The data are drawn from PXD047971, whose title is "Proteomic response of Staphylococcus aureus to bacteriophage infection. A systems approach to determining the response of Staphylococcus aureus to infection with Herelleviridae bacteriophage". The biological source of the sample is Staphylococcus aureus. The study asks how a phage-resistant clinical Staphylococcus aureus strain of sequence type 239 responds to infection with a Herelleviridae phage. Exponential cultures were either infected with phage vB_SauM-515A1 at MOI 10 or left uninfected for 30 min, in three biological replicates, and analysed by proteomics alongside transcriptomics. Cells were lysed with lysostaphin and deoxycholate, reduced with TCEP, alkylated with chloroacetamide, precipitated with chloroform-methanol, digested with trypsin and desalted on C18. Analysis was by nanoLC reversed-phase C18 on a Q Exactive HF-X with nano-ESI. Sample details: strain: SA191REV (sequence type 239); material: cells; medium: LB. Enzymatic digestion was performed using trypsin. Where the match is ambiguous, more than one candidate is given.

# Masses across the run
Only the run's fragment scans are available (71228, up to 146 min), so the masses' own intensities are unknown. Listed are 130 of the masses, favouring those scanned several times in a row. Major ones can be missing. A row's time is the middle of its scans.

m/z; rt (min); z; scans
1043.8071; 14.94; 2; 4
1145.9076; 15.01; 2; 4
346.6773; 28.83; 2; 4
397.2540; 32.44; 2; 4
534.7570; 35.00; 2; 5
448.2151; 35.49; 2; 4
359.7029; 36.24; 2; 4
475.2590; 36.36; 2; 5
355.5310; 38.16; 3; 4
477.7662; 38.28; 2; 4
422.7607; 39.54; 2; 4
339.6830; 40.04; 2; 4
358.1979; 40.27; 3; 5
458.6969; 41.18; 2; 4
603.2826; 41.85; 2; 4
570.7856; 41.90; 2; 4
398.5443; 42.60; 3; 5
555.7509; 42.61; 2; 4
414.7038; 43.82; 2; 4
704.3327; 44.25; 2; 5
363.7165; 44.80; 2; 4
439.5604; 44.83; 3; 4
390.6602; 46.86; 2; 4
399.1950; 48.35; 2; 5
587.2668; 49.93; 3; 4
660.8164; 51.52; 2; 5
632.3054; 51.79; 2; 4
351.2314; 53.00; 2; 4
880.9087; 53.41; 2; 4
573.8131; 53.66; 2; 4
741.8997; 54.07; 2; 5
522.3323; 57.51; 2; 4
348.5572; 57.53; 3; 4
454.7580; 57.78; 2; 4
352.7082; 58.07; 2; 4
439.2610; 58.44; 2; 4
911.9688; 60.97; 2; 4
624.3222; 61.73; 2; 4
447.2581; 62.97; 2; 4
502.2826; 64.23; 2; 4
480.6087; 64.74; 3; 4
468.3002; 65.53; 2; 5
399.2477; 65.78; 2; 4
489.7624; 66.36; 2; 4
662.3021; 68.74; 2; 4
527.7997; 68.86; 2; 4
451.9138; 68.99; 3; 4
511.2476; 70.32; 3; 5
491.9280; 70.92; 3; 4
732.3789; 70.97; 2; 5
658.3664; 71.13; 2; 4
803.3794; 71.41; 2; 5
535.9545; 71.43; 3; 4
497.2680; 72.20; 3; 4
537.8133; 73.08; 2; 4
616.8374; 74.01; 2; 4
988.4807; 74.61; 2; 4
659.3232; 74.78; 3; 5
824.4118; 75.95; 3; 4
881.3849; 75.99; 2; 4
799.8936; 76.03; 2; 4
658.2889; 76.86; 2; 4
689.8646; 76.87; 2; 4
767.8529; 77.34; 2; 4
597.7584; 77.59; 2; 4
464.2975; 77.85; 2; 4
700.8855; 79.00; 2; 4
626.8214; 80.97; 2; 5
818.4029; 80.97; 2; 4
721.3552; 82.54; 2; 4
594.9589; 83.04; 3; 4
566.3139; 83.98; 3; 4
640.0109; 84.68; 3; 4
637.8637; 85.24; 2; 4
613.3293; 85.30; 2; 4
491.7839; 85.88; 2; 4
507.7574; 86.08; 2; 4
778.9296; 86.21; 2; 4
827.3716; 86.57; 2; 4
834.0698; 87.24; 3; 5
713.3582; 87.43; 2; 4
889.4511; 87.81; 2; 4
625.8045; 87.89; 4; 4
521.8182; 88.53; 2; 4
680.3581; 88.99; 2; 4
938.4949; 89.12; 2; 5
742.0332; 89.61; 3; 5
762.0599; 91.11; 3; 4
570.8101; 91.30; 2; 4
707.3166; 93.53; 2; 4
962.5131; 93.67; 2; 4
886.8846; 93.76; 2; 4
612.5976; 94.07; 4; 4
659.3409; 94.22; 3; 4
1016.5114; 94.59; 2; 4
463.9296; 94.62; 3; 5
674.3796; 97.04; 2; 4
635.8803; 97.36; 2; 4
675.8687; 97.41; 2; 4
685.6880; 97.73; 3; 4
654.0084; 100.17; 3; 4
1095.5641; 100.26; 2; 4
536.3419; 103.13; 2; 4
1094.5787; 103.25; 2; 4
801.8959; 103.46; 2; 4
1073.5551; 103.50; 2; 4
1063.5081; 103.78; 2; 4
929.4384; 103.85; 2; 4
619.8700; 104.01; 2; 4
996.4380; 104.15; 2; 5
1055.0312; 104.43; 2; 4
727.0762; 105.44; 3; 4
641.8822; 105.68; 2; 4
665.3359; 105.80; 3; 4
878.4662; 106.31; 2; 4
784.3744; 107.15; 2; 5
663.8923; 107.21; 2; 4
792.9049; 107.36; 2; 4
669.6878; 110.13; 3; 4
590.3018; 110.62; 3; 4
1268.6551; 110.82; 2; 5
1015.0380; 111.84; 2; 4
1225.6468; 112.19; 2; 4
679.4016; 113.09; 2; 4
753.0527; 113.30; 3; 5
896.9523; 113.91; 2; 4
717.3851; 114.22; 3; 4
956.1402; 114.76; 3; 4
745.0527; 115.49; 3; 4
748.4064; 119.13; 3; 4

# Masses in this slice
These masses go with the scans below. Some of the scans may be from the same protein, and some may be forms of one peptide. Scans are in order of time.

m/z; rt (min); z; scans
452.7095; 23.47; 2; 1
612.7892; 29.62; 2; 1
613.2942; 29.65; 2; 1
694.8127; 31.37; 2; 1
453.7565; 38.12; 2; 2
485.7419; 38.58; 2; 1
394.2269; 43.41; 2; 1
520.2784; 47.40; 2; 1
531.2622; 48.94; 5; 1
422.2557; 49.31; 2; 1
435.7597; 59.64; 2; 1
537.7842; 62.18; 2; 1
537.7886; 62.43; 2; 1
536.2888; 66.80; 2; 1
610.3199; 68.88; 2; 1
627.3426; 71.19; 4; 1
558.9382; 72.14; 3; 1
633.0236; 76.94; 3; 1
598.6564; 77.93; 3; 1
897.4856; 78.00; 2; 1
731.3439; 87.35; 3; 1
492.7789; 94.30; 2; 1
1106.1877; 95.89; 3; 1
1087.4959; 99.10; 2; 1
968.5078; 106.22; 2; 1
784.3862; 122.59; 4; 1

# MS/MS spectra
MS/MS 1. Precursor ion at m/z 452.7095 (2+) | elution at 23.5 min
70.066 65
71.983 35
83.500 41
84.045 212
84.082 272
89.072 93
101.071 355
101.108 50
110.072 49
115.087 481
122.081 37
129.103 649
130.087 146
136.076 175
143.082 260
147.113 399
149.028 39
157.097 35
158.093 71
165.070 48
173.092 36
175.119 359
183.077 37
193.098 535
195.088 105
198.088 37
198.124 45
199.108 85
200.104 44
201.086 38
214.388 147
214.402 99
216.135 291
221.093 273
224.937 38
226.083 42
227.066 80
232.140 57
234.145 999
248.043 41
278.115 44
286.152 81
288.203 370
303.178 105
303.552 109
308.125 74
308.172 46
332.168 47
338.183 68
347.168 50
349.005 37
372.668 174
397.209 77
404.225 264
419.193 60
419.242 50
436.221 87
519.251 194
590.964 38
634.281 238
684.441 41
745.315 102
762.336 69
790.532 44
Proposed peptides:
#1 AAQDDTQR: 99%
Source protein: 2-oxoglutarate dehydrogenase E1 component (odhA, P0C601)
What each peak is: 84.045 (imm(Q-NH3)), 101.071 (imm(Q)), 115.087 (a2), 143.082 (b2), 158.093 (y1-NH3), 175.119 (y1), 286.152 (y2-NH3), 303.178 (y2), 372.668 (y6-H2O^2+), 404.225 (y3), 519.251 (y4), 634.281 (y5), 745.315 (y6-NH3), 762.336 (y6)

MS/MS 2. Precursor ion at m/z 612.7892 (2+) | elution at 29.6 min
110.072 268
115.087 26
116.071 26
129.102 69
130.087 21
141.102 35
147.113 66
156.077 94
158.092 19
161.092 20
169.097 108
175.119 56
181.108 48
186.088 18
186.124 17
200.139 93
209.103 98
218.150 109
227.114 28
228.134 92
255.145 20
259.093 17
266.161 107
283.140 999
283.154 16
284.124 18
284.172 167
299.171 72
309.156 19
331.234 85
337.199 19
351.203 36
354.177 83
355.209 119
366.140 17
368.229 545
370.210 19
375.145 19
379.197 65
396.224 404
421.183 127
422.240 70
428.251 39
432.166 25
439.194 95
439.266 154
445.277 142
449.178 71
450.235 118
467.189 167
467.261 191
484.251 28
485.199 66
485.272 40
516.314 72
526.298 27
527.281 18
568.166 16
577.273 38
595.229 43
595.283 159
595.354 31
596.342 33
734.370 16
Proposed peptides:
#1 STSSQNSDGTIK: 60%
#2 something else: 40%
Source protein: 2-oxoglutarate dehydrogenase E1 component (odhA, P0C601), if the peptide is right
What each peak is: 129.102 (y1-H2O), 130.087 (y1-NH3), 147.113 (y1), 161.092 (a2), 734.370 (y7)

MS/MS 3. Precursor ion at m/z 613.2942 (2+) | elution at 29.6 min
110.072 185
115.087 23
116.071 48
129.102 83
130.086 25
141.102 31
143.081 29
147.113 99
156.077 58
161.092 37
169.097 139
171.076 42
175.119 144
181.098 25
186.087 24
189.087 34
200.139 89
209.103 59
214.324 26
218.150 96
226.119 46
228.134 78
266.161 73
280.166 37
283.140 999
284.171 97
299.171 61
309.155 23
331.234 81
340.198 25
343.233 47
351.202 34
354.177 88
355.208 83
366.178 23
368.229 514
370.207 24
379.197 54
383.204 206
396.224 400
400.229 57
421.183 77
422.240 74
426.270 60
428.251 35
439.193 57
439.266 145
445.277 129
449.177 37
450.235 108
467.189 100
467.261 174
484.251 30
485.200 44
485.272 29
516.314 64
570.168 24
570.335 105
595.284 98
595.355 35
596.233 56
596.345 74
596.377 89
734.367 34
Proposed peptides:
#1 STSSQNSDGTIK via the M+1 peak: 30%
#2 something else: 70%
Source protein: 2-oxoglutarate dehydrogenase E1 component (odhA, P0C601), if the peptide is right
What each peak is: 129.102 (y1-H2O), 130.086 (y1-NH3), 147.113 (y1), 161.092 (a2), 171.076 (b2-H2O), 189.087 (b2), 343.233 (y3-H2O), 734.367 (y7)

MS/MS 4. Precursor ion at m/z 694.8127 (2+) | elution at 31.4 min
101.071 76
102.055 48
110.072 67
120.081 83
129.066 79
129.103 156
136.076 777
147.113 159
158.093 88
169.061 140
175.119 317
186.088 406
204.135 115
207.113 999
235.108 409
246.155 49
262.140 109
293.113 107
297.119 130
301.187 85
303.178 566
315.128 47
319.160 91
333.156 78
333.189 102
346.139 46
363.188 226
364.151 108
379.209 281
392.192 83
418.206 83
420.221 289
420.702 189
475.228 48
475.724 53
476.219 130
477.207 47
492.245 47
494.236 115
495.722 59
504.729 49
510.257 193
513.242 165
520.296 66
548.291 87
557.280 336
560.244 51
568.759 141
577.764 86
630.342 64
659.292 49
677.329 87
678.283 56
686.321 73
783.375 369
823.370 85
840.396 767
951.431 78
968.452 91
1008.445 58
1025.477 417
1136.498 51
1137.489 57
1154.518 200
Proposed peptides:
#1 AYEGQGPEHSSAR: 99%
Source protein: 2-oxoglutarate dehydrogenase E1 component (odhA, P0C601)
What each peak is: 101.071 (imm(Q)), 102.055 (imm(E)), 110.072 (imm(H)), 136.076 (imm(Y)), 158.093 (y1-NH3), 175.119 (y1), 186.088 (internal GQ), 207.113 (a2), 235.108 (b2), 246.155 (y2), 293.113 (internal YE), 297.119 (internal EGQ-H2O), 315.128 (internal EGQ), 333.189 (y3), 346.139 (b3-H2O), 364.151 (b3), 392.192 (y7^2+), 420.221 (y4), 420.702 (y8^2+), 475.724 (y9-H2O^2+), 476.219 (y9-NH3^2+), 504.729 (y10-NH3^2+), 513.242 (y10^2+), 557.280 (y5), 568.759 (y11-H2O^2+), 577.764 (y11^2+), 659.292 (y12^2+), 686.321 (y6), 783.375 (y7), 823.370 (y8-NH3), 840.396 (y8), 951.431 (y9-NH3), 968.452 (y9), 1008.445 (y10-NH3), 1025.477 (y10), 1136.498 (y11-H2O), 1137.489 (y11-NH3), 1154.518 (y11)

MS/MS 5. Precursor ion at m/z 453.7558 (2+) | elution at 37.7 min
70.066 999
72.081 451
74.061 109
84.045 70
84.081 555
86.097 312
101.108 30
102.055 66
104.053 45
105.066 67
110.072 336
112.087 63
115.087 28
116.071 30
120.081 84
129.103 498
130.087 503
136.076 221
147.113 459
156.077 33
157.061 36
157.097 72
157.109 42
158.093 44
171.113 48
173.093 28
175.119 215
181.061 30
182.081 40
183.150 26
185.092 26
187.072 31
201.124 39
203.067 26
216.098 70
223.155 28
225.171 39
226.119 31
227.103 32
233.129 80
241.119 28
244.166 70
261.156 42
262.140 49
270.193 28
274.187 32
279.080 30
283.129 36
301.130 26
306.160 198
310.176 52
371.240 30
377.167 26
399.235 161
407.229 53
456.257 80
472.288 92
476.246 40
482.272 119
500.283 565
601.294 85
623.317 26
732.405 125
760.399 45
Proposed peptides:
#1 RIETPYK: 95%
Source protein: 2-oxoglutarate dehydrogenase E1 component (odhA, P0C601)
What each peak is: 70.066 (imm(P)), 74.061 (imm(T)), 84.045 (imm(E-H2O)), 84.081 (imm(K-NH3)), 86.097 (imm(L/I)), 101.108 (imm(K)), 102.055 (imm(E)), 112.087 (imm(R-NH3)), 129.103 (y1-H2O), 130.087 (y1-NH3), 136.076 (imm(Y)), 147.113 (y1), 270.193 (b2), 310.176 (y2), 371.240 (a3), 399.235 (b3), 407.229 (y3), 472.288 (a4), 482.272 (b4-H2O), 500.283 (b4), 732.405 (a6), 760.399 (b6)

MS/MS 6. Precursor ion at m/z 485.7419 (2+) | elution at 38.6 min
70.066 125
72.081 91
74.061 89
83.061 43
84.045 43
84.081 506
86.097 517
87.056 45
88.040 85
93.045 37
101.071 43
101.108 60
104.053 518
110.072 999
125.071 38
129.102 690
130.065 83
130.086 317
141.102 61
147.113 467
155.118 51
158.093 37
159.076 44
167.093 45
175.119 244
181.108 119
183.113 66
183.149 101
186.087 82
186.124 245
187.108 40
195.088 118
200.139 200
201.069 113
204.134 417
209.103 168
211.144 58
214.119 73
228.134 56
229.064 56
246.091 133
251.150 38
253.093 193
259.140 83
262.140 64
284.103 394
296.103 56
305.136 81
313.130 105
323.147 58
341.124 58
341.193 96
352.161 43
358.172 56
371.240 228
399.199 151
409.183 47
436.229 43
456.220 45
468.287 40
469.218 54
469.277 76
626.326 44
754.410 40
Proposed peptides:
#1 MNVNIHDK: 98%
Source protein: 2-oxoacid ferredoxin oxidoreductase subunit alpha (porA, A0A0D6HQE4)
What each peak is: 72.081 (imm(V)), 84.081 (imm(K-NH3)), 86.097 (imm(L/I)), 87.056 (imm(N)), 88.040 (imm(D)), 101.108 (imm(K)), 104.053 (imm(M)), 110.072 (imm(H)), 129.102 (y1-H2O), 130.086 (y1-NH3), 147.113 (y1), 229.064 (b2-NH3), 246.091 (b2), 262.140 (y2), 399.199 (y3), 626.326 (y5)

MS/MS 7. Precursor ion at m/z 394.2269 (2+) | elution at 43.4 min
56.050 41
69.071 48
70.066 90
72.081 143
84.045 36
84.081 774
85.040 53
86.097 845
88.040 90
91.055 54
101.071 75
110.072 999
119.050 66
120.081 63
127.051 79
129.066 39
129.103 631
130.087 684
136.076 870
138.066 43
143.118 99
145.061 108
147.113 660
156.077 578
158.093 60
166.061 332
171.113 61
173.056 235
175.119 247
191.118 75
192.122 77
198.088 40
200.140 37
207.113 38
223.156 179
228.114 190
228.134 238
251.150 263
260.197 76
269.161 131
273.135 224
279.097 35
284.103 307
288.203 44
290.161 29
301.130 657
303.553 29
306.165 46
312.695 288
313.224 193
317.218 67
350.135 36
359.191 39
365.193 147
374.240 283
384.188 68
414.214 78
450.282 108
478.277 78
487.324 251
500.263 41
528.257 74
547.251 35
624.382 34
Proposed peptides:
#1 YHLGGIK: 99%
Source protein: 2-oxoglutarate dehydrogenase E1 component (odhA, P0C601)
What each peak is: 84.081 (imm(K-NH3)), 86.097 (imm(L/I)), 110.072 (imm(H)), 129.103 (y1-H2O), 130.087 (y1-NH3), 136.076 (imm(Y)), 143.118 (internal LG-CO), 147.113 (y1), 171.113 (internal LG), 223.156 (internal HL-CO), 228.134 (internal LGG), 251.150 (internal HL), 260.197 (y2), 273.135 (a2), 301.130 (b2), 312.695 (y6^2+), 317.218 (y3), 365.193 (internal HLGG), 374.240 (y4), 414.214 (b3), 487.324 (y5), 500.263 (a5), 528.257 (b5), 624.382 (y6)

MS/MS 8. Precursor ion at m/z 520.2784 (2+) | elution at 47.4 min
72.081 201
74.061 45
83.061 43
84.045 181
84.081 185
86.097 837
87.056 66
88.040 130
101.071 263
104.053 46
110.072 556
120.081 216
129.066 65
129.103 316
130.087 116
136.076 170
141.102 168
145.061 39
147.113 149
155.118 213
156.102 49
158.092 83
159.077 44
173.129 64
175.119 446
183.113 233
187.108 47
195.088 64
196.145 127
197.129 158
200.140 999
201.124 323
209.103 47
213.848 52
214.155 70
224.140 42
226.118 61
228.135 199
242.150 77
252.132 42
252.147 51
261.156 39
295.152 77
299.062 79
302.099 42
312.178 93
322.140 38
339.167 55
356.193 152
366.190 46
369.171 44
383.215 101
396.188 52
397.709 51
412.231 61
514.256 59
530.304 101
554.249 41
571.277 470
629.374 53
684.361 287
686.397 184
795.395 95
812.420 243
Proposed peptides:
#1 NIQIGMAHR: 99%
Source protein: 2-oxoglutarate dehydrogenase E1 component (odhA, P0C601)
What each peak is: 84.045 (imm(Q-NH3)), 86.097 (imm(L/I)), 87.056 (a1), 101.071 (imm(Q)), 104.053 (imm(M)), 110.072 (imm(H)), 158.092 (y1-NH3), 175.119 (y1), 200.140 (a2), 209.103 (internal AH), 214.155 (internal IQ-CO), 228.135 (b2), 242.150 (internal IQ), 295.152 (y2-NH3), 312.178 (y2), 339.167 (b3-NH3), 356.193 (b3), 366.190 (y3-NH3), 383.215 (y3), 514.256 (y4), 554.249 (y5-NH3), 571.277 (y5), 684.361 (y6), 795.395 (y7-NH3), 812.420 (y7)

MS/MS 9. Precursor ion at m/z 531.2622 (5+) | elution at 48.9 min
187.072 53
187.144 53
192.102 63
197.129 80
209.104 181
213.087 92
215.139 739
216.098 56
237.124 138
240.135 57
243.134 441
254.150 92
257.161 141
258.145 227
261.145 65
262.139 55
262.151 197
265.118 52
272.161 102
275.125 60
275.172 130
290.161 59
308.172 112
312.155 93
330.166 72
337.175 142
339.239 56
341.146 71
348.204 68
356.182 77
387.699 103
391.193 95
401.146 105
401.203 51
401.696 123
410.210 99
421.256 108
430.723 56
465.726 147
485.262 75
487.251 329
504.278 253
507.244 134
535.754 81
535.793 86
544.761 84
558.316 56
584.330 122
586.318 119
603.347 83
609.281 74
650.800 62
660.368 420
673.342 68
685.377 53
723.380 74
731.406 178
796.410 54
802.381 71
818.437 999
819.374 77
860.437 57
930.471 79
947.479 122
Proposed peptides:
#1 HAVLHDEQTGETYTPLHHVPDQK: 99%
Source protein: 2-oxoglutarate dehydrogenase E1 component (odhA, P0C601)
What each peak is: 209.104 (b2), 257.161 (y2-H2O), 258.145 (y2-NH3), 275.172 (y2), 290.161 (b3-H2O), 308.172 (b3), 312.155 (internal VPD), 337.175 (b6^2+), 341.146 (internal PDQ), 348.204 (internal PLH), 401.696 (b7^2+), 421.256 (b4), 430.723 (y7^2+), 465.726 (b8^2+), 485.262 (internal PLHH), 487.251 (y4), 507.244 (b9-H2O^2+), 535.754 (b10-H2O^2+), 535.793 (y9^2+), 544.761 (b10^2+), 558.316 (b5), 584.330 (internal PLHHV), 586.318 (y5), 609.281 (b11^2+), 650.800 (b12-H2O^2+), 673.342 (b6), 723.380 (y6), 802.381 (b7), 860.437 (y7)
Further peaks fit a co-eluting peptide: LESAGVIESR (2+, m/z 530.79): 243.134 (b2), 262.151 (y2), 330.166 (b3), 391.193 (y3), 401.203 (b4), 504.278 (y4), 603.347 (y5), 660.368 (y6), 731.406 (y7), 818.437 (y8), 947.479 (y9)

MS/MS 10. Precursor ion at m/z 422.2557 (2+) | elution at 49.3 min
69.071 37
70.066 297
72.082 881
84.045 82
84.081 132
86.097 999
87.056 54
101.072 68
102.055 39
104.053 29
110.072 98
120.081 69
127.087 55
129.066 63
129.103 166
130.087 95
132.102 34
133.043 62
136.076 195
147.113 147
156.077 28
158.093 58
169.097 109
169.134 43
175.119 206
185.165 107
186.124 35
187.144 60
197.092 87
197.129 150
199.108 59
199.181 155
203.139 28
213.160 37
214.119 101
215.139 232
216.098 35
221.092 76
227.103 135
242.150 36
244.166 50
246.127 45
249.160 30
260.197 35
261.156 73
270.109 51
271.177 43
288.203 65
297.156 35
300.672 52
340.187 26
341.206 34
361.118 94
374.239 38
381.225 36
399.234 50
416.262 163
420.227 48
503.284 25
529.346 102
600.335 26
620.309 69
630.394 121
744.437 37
Proposed peptides:
#1 VNTIQIR: 99%
Source protein: 2-oxoacid ferredoxin oxidoreductase subunit alpha (porA, A0A0D6HQE4)
What each peak is: 72.082 (imm(V)), 84.045 (imm(Q-NH3)), 86.097 (imm(L/I)), 87.056 (imm(N)), 101.072 (imm(Q)), 158.093 (y1-NH3), 175.119 (y1), 186.124 (a2), 187.144 (internal TI-CO), 197.092 (b2-NH3), 197.129 (internal TI-H2O), 214.119 (b2), 215.139 (internal TI), 216.098 (internal NT), 242.150 (internal IQ), 271.177 (y2-NH3), 288.203 (y2), 297.156 (b3-H2O), 399.234 (y3-NH3), 416.262 (y3), 529.346 (y4), 630.394 (y5), 744.437 (y6)

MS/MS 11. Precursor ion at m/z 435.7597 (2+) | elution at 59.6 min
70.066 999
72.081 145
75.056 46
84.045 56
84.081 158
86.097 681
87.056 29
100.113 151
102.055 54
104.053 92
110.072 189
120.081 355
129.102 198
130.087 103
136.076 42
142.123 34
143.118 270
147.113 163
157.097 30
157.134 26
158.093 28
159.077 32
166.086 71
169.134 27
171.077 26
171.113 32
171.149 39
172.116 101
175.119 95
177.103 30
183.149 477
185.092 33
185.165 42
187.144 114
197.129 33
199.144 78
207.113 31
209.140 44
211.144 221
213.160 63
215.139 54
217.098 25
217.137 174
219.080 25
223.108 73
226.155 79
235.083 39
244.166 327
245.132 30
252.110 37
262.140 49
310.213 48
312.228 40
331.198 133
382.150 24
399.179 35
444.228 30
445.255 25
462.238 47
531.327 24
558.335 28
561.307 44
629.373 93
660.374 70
Proposed peptides:
#1 PLVVMSPK: 99%
Source protein: 2-oxoglutarate dehydrogenase E1 component (odhA, P0C601)
What each peak is: 70.066 (imm(P)), 72.081 (imm(V)), 84.081 (imm(K-NH3)), 86.097 (imm(L/I)), 104.053 (imm(M)), 129.102 (y1-H2O), 130.087 (y1-NH3), 147.113 (y1), 157.097 (internal SP-CO), 171.149 (internal VV-CO), 183.149 (a2), 185.092 (internal SP), 185.165 (internal LV-CO), 199.144 (internal VV), 211.144 (b2), 213.160 (internal LV), 219.080 (internal MS), 223.108 (y4-NH3^2+), 226.155 (y2-H2O), 244.166 (y2), 310.213 (b3), 312.228 (internal LVV), 331.198 (y3), 444.228 (y4-H2O), 462.238 (y4), 561.307 (y5), 660.374 (y6)

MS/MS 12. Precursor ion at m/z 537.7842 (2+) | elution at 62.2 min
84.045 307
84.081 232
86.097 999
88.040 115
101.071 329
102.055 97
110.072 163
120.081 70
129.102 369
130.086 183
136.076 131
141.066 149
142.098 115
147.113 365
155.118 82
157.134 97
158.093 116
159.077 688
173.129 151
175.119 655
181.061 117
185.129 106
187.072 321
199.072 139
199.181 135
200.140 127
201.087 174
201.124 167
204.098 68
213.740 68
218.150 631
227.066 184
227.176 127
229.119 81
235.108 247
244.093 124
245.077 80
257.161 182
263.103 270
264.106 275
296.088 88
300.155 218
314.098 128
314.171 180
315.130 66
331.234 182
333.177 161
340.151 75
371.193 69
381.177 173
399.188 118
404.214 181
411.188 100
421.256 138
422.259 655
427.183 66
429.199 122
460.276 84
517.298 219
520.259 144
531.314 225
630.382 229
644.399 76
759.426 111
Proposed peptides:
#1 EDSIILADAK: 90%
Source protein: 2-oxoacid ferredoxin oxidoreductase subunit alpha (porA, A0A0D6HQE4)
What each peak is: 84.045 (imm(E-H2O)), 84.081 (imm(K-NH3)), 86.097 (imm(L/I)), 88.040 (imm(D)), 102.055 (a1), 129.102 (y1-H2O), 130.086 (y1-NH3), 147.113 (y1), 200.140 (y2-H2O), 201.124 (y2-NH3), 218.150 (y2), 227.066 (b2-H2O), 245.077 (b2), 300.155 (internal LAD), 314.098 (b3-H2O), 333.177 (y3), 371.193 (internal LADA), 404.214 (y4), 427.183 (b4-H2O), 517.298 (y5), 630.382 (y6)

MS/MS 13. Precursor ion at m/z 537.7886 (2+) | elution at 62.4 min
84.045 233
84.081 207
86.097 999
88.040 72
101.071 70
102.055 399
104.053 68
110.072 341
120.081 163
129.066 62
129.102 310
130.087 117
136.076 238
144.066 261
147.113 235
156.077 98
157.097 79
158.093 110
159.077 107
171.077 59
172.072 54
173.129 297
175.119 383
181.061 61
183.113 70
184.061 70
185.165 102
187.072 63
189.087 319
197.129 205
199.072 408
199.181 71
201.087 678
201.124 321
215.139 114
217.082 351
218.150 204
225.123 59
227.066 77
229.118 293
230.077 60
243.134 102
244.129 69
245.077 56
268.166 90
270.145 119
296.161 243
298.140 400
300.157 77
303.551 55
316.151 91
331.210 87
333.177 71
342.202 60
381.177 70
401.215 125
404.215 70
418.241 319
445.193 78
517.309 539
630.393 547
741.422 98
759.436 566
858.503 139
The same precursor as scan 12 and at about the same time. The peaks in common include that scan's b2, y1, y2, y3 and y4.
Proposed peptides:
#1 EDSIILADAK: 95%
Source protein: 2-oxoacid ferredoxin oxidoreductase subunit alpha (porA, A0A0D6HQE4)
What each peak is: 84.045 (imm(E-H2O)), 84.081 (imm(K-NH3)), 86.097 (imm(L/I)), 88.040 (imm(D)), 102.055 (a1), 129.102 (y1-H2O), 130.087 (y1-NH3), 147.113 (y1), 201.124 (y2-NH3), 217.082 (a2), 218.150 (y2), 227.066 (b2-H2O), 245.077 (b2), 300.157 (internal LAD), 316.151 (y3-NH3), 333.177 (y3), 404.215 (y4), 445.193 (b4)
Further peaks fit a co-eluting peptide: DTVEIVSGVR (2+, m/z 537.79): 175.119 (y1), 331.210 (y3), 418.241 (y4), 517.309 (y5), 630.393 (y6), 759.436 (y7), 858.503 (y8)

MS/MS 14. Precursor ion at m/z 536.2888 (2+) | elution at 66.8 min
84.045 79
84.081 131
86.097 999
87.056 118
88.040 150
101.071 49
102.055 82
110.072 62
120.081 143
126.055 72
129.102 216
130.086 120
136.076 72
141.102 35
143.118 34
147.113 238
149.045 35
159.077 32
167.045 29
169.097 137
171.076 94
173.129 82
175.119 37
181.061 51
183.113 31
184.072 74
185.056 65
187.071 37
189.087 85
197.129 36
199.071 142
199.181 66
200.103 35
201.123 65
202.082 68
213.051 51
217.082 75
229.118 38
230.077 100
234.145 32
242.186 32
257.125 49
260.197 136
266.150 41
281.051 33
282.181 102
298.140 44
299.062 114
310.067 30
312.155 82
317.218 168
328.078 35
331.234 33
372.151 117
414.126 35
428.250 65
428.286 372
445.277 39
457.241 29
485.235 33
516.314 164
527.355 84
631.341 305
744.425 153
Proposed peptides:
#1 NDDSIVPALK: 99%
Source protein: 2-oxoglutarate dehydrogenase E1 component (odhA, P0C601)
What each peak is: 84.081 (imm(K-NH3)), 86.097 (imm(L/I)), 87.056 (a1), 88.040 (imm(D)), 129.102 (y1-H2O), 130.086 (y1-NH3), 147.113 (y1), 202.082 (a2), 213.051 (b2-NH3), 230.077 (b2), 242.186 (y2-H2O), 260.197 (y2), 282.181 (internal PAL), 328.078 (b3-NH3), 331.234 (y3), 414.126 (b4-H2O), 428.286 (y4), 527.355 (y5)

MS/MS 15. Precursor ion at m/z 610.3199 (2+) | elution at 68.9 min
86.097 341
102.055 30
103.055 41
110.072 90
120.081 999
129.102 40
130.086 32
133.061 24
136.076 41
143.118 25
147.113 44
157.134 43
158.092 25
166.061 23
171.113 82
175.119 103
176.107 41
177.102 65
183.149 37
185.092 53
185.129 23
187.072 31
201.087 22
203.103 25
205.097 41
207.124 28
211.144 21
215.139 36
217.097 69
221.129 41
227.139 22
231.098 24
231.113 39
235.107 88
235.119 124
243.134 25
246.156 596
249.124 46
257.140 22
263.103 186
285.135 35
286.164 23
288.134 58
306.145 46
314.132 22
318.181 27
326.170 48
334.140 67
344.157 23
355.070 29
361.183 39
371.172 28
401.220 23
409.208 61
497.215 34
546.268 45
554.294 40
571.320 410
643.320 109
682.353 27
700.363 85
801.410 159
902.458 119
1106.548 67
Proposed peptides:
#1 IGFTTEPIDAR: 99%
Source protein: 2-oxoglutarate dehydrogenase E1 component (odhA, P0C601)
What each peak is: 86.097 (imm(L/I)), 102.055 (imm(E)), 120.081 (imm(F)), 143.118 (a2), 158.092 (y1-NH3), 171.113 (b2), 175.119 (y1), 177.102 (internal GF-CO), 183.149 (internal PI-CO), 185.092 (internal TT-H2O), 187.072 (internal DA), 203.103 (internal TT), 205.097 (internal GF), 211.144 (internal PI), 221.129 (internal FT-CO), 231.098 (internal TE), 231.113 (internal FT-H2O), 246.156 (y2), 249.124 (internal FT), 286.164 (y5^2+), 288.134 (internal GFT-H2O), 306.145 (internal GFT), 318.181 (b3), 326.170 (internal PID), 344.157 (y3-NH3), 361.183 (y3), 401.220 (b4-H2O), 554.294 (y5-NH3), 571.320 (y5), 682.353 (y6-H2O), 700.363 (y6), 801.410 (y7), 902.458 (y8), 1106.548 (y10)

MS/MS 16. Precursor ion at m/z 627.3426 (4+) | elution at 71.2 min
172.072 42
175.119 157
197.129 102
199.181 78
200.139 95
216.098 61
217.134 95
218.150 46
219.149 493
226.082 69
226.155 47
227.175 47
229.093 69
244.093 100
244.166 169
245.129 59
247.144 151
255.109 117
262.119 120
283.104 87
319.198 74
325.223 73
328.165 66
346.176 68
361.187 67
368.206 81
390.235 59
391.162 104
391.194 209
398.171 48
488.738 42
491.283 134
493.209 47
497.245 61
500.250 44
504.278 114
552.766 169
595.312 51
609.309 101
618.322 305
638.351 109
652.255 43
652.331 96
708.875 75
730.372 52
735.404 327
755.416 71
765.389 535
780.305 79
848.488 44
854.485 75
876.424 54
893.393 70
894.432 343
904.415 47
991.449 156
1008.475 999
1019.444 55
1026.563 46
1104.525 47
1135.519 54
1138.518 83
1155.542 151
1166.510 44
Proposed peptides:
#1 AKPVKPEGC[Carbamidomethyl]HAQLIELPFTATAK: 90%
Source protein: 2-oxoacid ferredoxin oxidoreductase subunit alpha (porA, A0A0D6HQE4)
What each peak is: 200.139 (b2), 218.150 (y2), 319.198 (y3), 368.206 (y7^2+), 390.235 (y4), 491.283 (y5), 638.351 (y6), 652.331 (b12^2+), 708.875 (b13^2+), 735.404 (y7), 848.488 (y8)
Further peaks fit a co-eluting peptide: VFNEFNISER (2+, m/z 627.81): 175.119 (y1), 247.144 (b2), 361.187 (b3), 391.194 (y3), 504.278 (y4), 618.322 (y5), 765.389 (y6), 894.432 (y7), 1008.475 (y8), 1155.542 (y9)

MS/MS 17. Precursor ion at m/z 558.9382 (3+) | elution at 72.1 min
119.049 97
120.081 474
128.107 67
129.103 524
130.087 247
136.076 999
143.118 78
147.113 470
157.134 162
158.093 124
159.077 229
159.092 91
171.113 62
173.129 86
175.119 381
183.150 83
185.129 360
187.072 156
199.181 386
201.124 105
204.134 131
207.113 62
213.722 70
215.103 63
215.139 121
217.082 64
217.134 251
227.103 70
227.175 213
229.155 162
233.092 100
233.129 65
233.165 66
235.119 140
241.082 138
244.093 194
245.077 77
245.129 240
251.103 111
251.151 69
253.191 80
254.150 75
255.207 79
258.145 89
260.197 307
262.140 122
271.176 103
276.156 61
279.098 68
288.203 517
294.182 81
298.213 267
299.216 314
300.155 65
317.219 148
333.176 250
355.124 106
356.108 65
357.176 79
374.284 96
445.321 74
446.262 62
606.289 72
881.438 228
Proposed peptides:
#1 YDGTPFLPHEIEEK: 90%
Source protein: 2-oxoacid ferredoxin oxidoreductase subunit alpha (porA, A0A0D6HQE4)
What each peak is: 120.081 (imm(F)), 129.103 (y1-H2O), 130.087 (y1-NH3), 136.076 (imm(Y)), 147.113 (y1), 251.103 (a2), 258.145 (y2-H2O), 276.156 (y2), 279.098 (b2), 606.289 (internal PHEIE), 881.438 (y7)

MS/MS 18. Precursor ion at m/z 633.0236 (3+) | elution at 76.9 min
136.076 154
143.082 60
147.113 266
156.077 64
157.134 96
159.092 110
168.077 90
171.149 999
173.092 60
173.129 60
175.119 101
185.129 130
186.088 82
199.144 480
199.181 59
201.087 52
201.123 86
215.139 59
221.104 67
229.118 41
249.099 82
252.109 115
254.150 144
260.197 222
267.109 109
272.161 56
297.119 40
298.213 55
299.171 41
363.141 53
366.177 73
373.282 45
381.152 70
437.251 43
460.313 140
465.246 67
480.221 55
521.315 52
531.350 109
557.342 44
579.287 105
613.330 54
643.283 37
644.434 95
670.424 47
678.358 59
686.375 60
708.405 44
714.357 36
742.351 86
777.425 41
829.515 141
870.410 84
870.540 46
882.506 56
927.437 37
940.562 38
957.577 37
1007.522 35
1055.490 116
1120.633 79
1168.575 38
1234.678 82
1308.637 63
Proposed peptides:
#1 VVVVEHNYQGQLASIIK: 99%
Source protein: 2-oxoacid ferredoxin oxidoreductase subunit alpha (porA, A0A0D6HQE4)
What each peak is: 136.076 (imm(Y)), 147.113 (y1), 157.134 (internal LA-CO), 171.149 (a2), 173.129 (internal SI-CO), 185.129 (internal LA), 186.088 (internal QG), 199.144 (b2), 201.123 (internal SI), 229.118 (internal VE), 249.099 (internal EH-H2O), 252.109 (internal HN), 254.150 (internal LAS-H2O), 260.197 (y2), 267.109 (internal EH), 272.161 (internal LAS), 298.213 (b3), 299.171 (internal GQL), 363.141 (internal EHN-H2O), 366.177 (internal VEH), 373.282 (y3), 381.152 (internal EHN), 460.313 (y4), 465.246 (internal VVEH), 480.221 (internal VEHN), 531.350 (y5), 644.434 (y6), 686.375 (y12^2+), 777.425 (b7), 829.515 (y8), 957.577 (y9), 1120.633 (y10), 1234.678 (y11)

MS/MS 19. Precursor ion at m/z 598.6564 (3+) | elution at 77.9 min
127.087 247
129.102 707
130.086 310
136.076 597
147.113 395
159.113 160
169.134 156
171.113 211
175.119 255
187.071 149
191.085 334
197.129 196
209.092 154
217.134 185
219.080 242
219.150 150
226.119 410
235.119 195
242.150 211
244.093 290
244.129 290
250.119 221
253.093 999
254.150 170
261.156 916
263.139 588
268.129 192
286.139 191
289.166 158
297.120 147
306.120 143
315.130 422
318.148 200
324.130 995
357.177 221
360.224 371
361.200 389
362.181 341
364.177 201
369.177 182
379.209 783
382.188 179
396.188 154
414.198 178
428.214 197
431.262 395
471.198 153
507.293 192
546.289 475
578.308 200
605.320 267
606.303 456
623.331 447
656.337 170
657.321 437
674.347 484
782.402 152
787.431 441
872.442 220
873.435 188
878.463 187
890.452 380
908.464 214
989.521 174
Proposed peptides:
#1 QLHPFPTSVIQDAVNK: 99%
Source protein: 2-oxoacid ferredoxin oxidoreductase subunit alpha (porA, A0A0D6HQE4)
What each peak is: 129.102 (y1-H2O), 130.086 (y1-NH3), 147.113 (y1), 171.113 (internal AV), 187.071 (internal DA), 235.119 (internal HP), 242.150 (b2), 244.093 (internal QD), 244.129 (y2-NH3), 261.156 (y2), 268.129 (internal PTS-H2O), 286.139 (internal PTS), 315.130 (internal QDA), 357.177 (internal IQD), 360.224 (y3), 361.200 (b3-H2O), 362.181 (b3-NH3), 379.209 (b3), 382.188 (internal HPF), 414.198 (internal QDAV), 428.214 (internal IQDA), 431.262 (y4), 546.289 (y5), 605.320 (b5-H2O), 606.303 (b5-NH3), 623.331 (b5), 656.337 (y6-H2O), 657.321 (y6-NH3), 674.347 (y6), 787.431 (y7), 890.452 (b8-H2O), 908.464 (b8), 989.521 (b9-H2O)

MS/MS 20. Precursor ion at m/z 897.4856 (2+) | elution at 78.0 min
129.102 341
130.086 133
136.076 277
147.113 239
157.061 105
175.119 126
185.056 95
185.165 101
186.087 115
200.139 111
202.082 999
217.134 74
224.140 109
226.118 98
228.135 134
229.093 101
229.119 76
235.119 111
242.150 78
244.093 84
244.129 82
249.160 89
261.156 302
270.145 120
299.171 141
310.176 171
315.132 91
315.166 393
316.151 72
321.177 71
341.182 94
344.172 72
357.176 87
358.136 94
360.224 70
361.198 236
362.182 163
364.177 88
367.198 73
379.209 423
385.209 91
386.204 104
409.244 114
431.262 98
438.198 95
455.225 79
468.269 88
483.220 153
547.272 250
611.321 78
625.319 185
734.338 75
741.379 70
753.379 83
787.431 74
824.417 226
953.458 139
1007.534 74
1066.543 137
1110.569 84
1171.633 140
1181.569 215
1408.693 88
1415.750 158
Same neutral mass as scan 19, in a different charge state and at about the same time. The peaks in common include that scan's b2, b3, y1, y2, y3, y4 and y7.
Proposed peptides:
#1 QLHPFPTSVIQDAVNK: 90%
Source protein: 2-oxoacid ferredoxin oxidoreductase subunit alpha (porA, A0A0D6HQE4)
What each peak is: 129.102 (y1-H2O), 130.086 (y1-NH3), 147.113 (y1), 224.140 (b2-H2O), 242.150 (b2), 244.129 (y2-NH3), 261.156 (y2), 315.132 (internal QDA), 357.176 (internal IQD), 360.224 (y3), 361.198 (b3-H2O), 362.182 (b3-NH3), 379.209 (b3), 385.209 (internal PTSV), 431.262 (y4), 787.431 (y7), 1007.534 (b9), 1171.633 (y11), 1415.750 (y13)

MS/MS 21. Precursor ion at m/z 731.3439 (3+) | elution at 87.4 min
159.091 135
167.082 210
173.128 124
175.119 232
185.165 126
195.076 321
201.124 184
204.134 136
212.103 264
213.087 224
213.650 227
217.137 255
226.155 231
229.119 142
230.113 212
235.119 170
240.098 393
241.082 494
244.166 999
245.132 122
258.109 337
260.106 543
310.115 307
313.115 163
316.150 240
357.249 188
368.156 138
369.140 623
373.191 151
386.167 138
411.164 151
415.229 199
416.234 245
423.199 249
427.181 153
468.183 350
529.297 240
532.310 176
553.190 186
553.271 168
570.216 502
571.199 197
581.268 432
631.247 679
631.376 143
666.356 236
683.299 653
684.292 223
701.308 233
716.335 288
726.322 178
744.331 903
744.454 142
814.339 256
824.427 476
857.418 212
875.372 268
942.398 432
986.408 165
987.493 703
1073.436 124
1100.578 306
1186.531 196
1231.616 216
Proposed peptides:
#1 QEQSDLMQMIYGTHGDIPK via the M+1 peak: 99%
Source protein: 2-oxoacid ferredoxin oxidoreductase subunit alpha (porA, A0A0D6HQE4)
What each peak is: 201.124 (internal DL-CO), 217.137 (internal LM-CO), 226.155 (y2-H2O), 229.119 (internal DL), 230.113 (a2), 240.098 (b2-H2O), 241.082 (b2-NH3), 244.166 (y2), 245.132 (internal LM), 258.109 (b2), 260.106 (internal MQ), 310.115 (internal HGD), 316.150 (internal SDL), 357.249 (y3), 368.156 (b3-H2O), 369.140 (b3-NH3), 373.191 (internal LMQ), 386.167 (b3), 411.164 (internal THGD), 423.199 (internal HGDI), 529.297 (y5), 570.216 (b5-H2O), 571.199 (b5-NH3), 666.356 (y6), 683.299 (b6-H2O), 701.308 (b6), 814.339 (b7-H2O), 824.427 (y8), 942.398 (b8-H2O), 987.493 (y9), 1073.436 (b9-H2O), 1100.578 (y10), 1186.531 (b10-H2O), 1231.616 (y11)

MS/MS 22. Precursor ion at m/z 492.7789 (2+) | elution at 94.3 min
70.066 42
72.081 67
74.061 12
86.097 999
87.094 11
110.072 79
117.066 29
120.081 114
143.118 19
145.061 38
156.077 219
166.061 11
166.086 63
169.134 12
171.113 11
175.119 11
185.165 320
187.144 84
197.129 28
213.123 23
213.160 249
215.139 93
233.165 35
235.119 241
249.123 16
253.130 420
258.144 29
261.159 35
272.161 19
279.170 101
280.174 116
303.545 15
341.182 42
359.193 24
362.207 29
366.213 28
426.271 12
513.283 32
Proposed peptides:
#1 SGLTLFLPH: 99%
Source protein: 2-oxoglutarate dehydrogenase E1 component (odhA, P0C601)
What each peak is: 70.066 (imm(P)), 74.061 (imm(T)), 86.097 (imm(L/I)), 110.072 (imm(H)), 117.066 (a2), 120.081 (imm(F)), 143.118 (internal GL-CO), 145.061 (b2), 156.077 (y1), 171.113 (internal GL), 187.144 (internal LT-CO), 197.129 (internal LT-H2O), 215.139 (internal LT), 233.165 (internal LF-CO), 235.119 (y2-H2O), 253.130 (y2), 258.144 (b3), 261.159 (internal LF), 272.161 (internal GLT), 341.182 (b4-H2O), 359.193 (b4), 362.207 (internal TLF), 366.213 (y3), 513.283 (y4)

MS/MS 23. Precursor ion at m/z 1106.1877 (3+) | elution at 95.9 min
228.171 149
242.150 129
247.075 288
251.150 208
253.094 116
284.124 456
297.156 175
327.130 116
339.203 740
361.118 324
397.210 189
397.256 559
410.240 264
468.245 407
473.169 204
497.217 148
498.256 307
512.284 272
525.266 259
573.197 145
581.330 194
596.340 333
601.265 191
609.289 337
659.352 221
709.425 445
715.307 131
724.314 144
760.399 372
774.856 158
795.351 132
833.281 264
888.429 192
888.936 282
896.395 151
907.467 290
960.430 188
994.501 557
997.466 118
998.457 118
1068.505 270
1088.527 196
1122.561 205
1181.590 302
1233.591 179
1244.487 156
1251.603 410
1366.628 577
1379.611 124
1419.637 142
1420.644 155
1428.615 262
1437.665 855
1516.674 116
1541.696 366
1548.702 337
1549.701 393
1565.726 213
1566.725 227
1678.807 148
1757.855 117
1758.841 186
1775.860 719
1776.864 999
Proposed peptides:
#1 MDNPDMEKPADLALPLQADEQSFTFDHLK: 99%
Source protein: a variant or close relative of 2-oxoglutarate dehydrogenase E1 component (odhA, P0C601)
What each peak is: 242.150 (internal LQ), 247.075 (b2), 251.150 (internal HL), 253.094 (internal DH), 284.124 (internal PAD), 327.130 (internal DNP), 339.203 (internal PLQ), 361.118 (b3), 397.210 (internal PADL), 397.256 (y3), 410.240 (internal PLQA), 468.245 (internal PADLA), 473.169 (internal PDME), 512.284 (y4), 525.266 (internal PLQAD), 573.197 (b5), 581.330 (internal PADLAL), 601.265 (internal PDMEK), 659.352 (y5), 760.399 (y6), 774.856 (y13-NH3^2+), 833.281 (b7), 888.429 (y15^2+), 888.936 (y15^2+ M+1), 907.467 (y7), 994.501 (y8), 1122.561 (y9), 1233.591 (y10-H2O), 1244.487 (b11), 1251.603 (y10), 1366.628 (y11), 1420.644 (y12-NH3), 1428.615 (b13), 1437.665 (y12), 1541.696 (b14), 1548.702 (y13-NH3), 1549.701 (y13-NH3 M+1), 1565.726 (y13), 1566.725 (y13 M+1), 1678.807 (y14), 1757.855 (y15-H2O), 1758.841 (y15-NH3), 1775.860 (y15), 1776.864 (y15 M+1)

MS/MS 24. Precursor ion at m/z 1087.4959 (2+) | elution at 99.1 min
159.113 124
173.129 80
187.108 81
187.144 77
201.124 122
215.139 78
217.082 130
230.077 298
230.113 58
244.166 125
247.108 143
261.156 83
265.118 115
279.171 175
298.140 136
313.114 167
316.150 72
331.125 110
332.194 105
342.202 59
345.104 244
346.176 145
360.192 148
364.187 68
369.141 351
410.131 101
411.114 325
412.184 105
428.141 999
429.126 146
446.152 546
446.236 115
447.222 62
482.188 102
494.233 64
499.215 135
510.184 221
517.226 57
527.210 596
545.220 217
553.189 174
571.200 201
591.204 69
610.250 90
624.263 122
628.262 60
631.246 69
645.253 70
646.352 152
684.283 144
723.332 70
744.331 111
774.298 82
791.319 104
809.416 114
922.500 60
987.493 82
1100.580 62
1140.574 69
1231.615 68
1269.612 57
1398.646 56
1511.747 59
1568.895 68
Proposed peptides:
#1 [Gln->pyro-Glu]-QEQSDLMQMIYGTHGDIPK: 90%
Source protein: 2-oxoacid ferredoxin oxidoreductase subunit alpha (porA, A0A0D6HQE4)
What each peak is: 244.166 (y2), 369.141 (b3), 553.189 (b5-H2O), 571.200 (b5), 684.283 (b6), 987.493 (y9), 1100.580 (y10), 1231.615 (y11)

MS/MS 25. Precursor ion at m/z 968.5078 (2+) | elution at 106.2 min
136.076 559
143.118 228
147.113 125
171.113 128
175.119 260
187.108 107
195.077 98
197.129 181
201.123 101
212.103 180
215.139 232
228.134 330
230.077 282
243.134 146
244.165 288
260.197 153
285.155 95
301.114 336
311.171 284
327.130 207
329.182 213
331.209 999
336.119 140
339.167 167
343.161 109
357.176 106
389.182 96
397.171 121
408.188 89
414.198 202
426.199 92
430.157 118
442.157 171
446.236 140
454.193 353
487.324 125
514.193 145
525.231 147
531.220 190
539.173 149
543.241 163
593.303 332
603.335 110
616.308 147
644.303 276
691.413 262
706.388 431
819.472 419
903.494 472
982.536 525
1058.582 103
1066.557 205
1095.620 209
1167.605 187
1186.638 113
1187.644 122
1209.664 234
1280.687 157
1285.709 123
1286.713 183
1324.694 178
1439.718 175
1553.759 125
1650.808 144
Proposed peptides:
#1 EINDALLTYPDGFNILK: 99%
Source protein: 2-oxoglutarate dehydrogenase E1 component (odhA, P0C601)
What each peak is: 136.076 (imm(Y)), 147.113 (y1), 215.139 (a2), 243.134 (b2), 260.197 (y2), 301.114 (internal NDA), 329.182 (a3), 339.167 (b3-H2O), 343.161 (internal IND), 357.176 (b3), 414.198 (internal INDA), 454.193 (b4-H2O), 487.324 (y4), 525.231 (b5-H2O), 531.220 (internal PDGFN), 543.241 (b5), 644.303 (internal PDGFNI), 691.413 (y6), 903.494 (y8), 1066.557 (y9), 1167.605 (y10), 1280.687 (y11)

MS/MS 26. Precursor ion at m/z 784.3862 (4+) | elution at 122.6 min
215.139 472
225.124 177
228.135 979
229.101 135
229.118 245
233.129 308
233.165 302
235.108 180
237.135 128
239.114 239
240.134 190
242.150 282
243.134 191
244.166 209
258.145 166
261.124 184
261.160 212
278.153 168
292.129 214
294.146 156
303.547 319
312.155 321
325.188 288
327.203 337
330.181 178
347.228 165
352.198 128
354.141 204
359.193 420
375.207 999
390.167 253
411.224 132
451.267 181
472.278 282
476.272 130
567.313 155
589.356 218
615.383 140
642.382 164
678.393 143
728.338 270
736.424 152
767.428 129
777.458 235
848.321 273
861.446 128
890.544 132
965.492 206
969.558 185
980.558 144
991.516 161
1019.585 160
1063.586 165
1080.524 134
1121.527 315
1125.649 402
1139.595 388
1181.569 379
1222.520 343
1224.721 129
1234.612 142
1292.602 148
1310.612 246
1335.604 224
Proposed peptides:
#1 LNVLTHVLEKPYEMMISEFMHTDPMK via the M+1 peak: 90%
Source protein: 2-oxoglutarate dehydrogenase E1 component (odhA, P0C601)
What each peak is: 228.135 (b2), 261.124 (y2-NH3), 278.153 (y2), 327.203 (b3), 352.198 (internal LTH), 354.141 (internal HTD), 375.207 (y3), 390.167 (internal PYE), 451.267 (internal VLTH), 678.393 (b6), 728.338 (y6), 777.458 (b7), 890.544 (b8), 991.516 (b17-NH3^2+), 1019.585 (b9), 1222.520 (y10), 1335.604 (y11)

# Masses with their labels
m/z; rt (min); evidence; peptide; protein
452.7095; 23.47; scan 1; AAQDDTQR; odhA
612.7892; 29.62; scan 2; STSSQNSDGTIK (uncertain); odhA, if the peptide is right
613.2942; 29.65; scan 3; STSSQNSDGTIK via the M+1 peak (only a guess); odhA, if the peptide is right
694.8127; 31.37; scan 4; AYEGQGPEHSSAR; odhA
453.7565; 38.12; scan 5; RIETPYK; odhA
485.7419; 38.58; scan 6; MNVNIHDK; porA
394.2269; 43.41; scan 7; YHLGGIK; odhA
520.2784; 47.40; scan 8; NIQIGMAHR; odhA
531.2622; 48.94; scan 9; HAVLHDEQTGETYTPLHHVPDQK; odhA
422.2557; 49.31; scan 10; VNTIQIR; porA
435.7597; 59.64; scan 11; PLVVMSPK; odhA
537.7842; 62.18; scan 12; EDSIILADAK; porA
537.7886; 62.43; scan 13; EDSIILADAK; porA
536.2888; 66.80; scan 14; NDDSIVPALK; odhA
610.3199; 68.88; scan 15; IGFTTEPIDAR; odhA
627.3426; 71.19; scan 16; AKPVKPEGC[Carbamidomethyl]HAQLIELPFTATAK; porA
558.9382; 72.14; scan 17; YDGTPFLPHEIEEK; porA
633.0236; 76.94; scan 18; VVVVEHNYQGQLASIIK; porA
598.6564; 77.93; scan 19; QLHPFPTSVIQDAVNK; porA
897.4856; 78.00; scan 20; QLHPFPTSVIQDAVNK; porA
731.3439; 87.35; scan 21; QEQSDLMQMIYGTHGDIPK via the M+1 peak; porA
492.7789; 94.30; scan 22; SGLTLFLPH; odhA
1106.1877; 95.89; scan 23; MDNPDMEKPADLALPLQADEQSFTFDHLK; a variant or close relative of odhA
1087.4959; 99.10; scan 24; [Gln->pyro-Glu]-QEQSDLMQMIYGTHGDIPK; porA
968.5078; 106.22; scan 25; EINDALLTYPDGFNILK; odhA
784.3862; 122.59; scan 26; LNVLTHVLEKPYEMMISEFMHTDPMK via the M+1 peak; odhA

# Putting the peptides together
- Scans 1, 4, 5, 7, 8, 9, 11, 14, 15, 22, 23, 25 and 26: 13 peptides of 2-oxoglutarate dehydrogenase E1 component (odhA, P0C601) or of its close relatives. Scans 2 and 3 may belong here too.
- Scans 6, 10, 12, 13, 16, 17, 18, 19, 20, 21 and 24: 8 peptides of 2-oxoacid ferredoxin oxidoreductase subunit alpha (porA, A0A0D6HQE4). These scans cover residues 88-120, 312-330, 504-526, 530-554 and 561-574 of its 586 residues.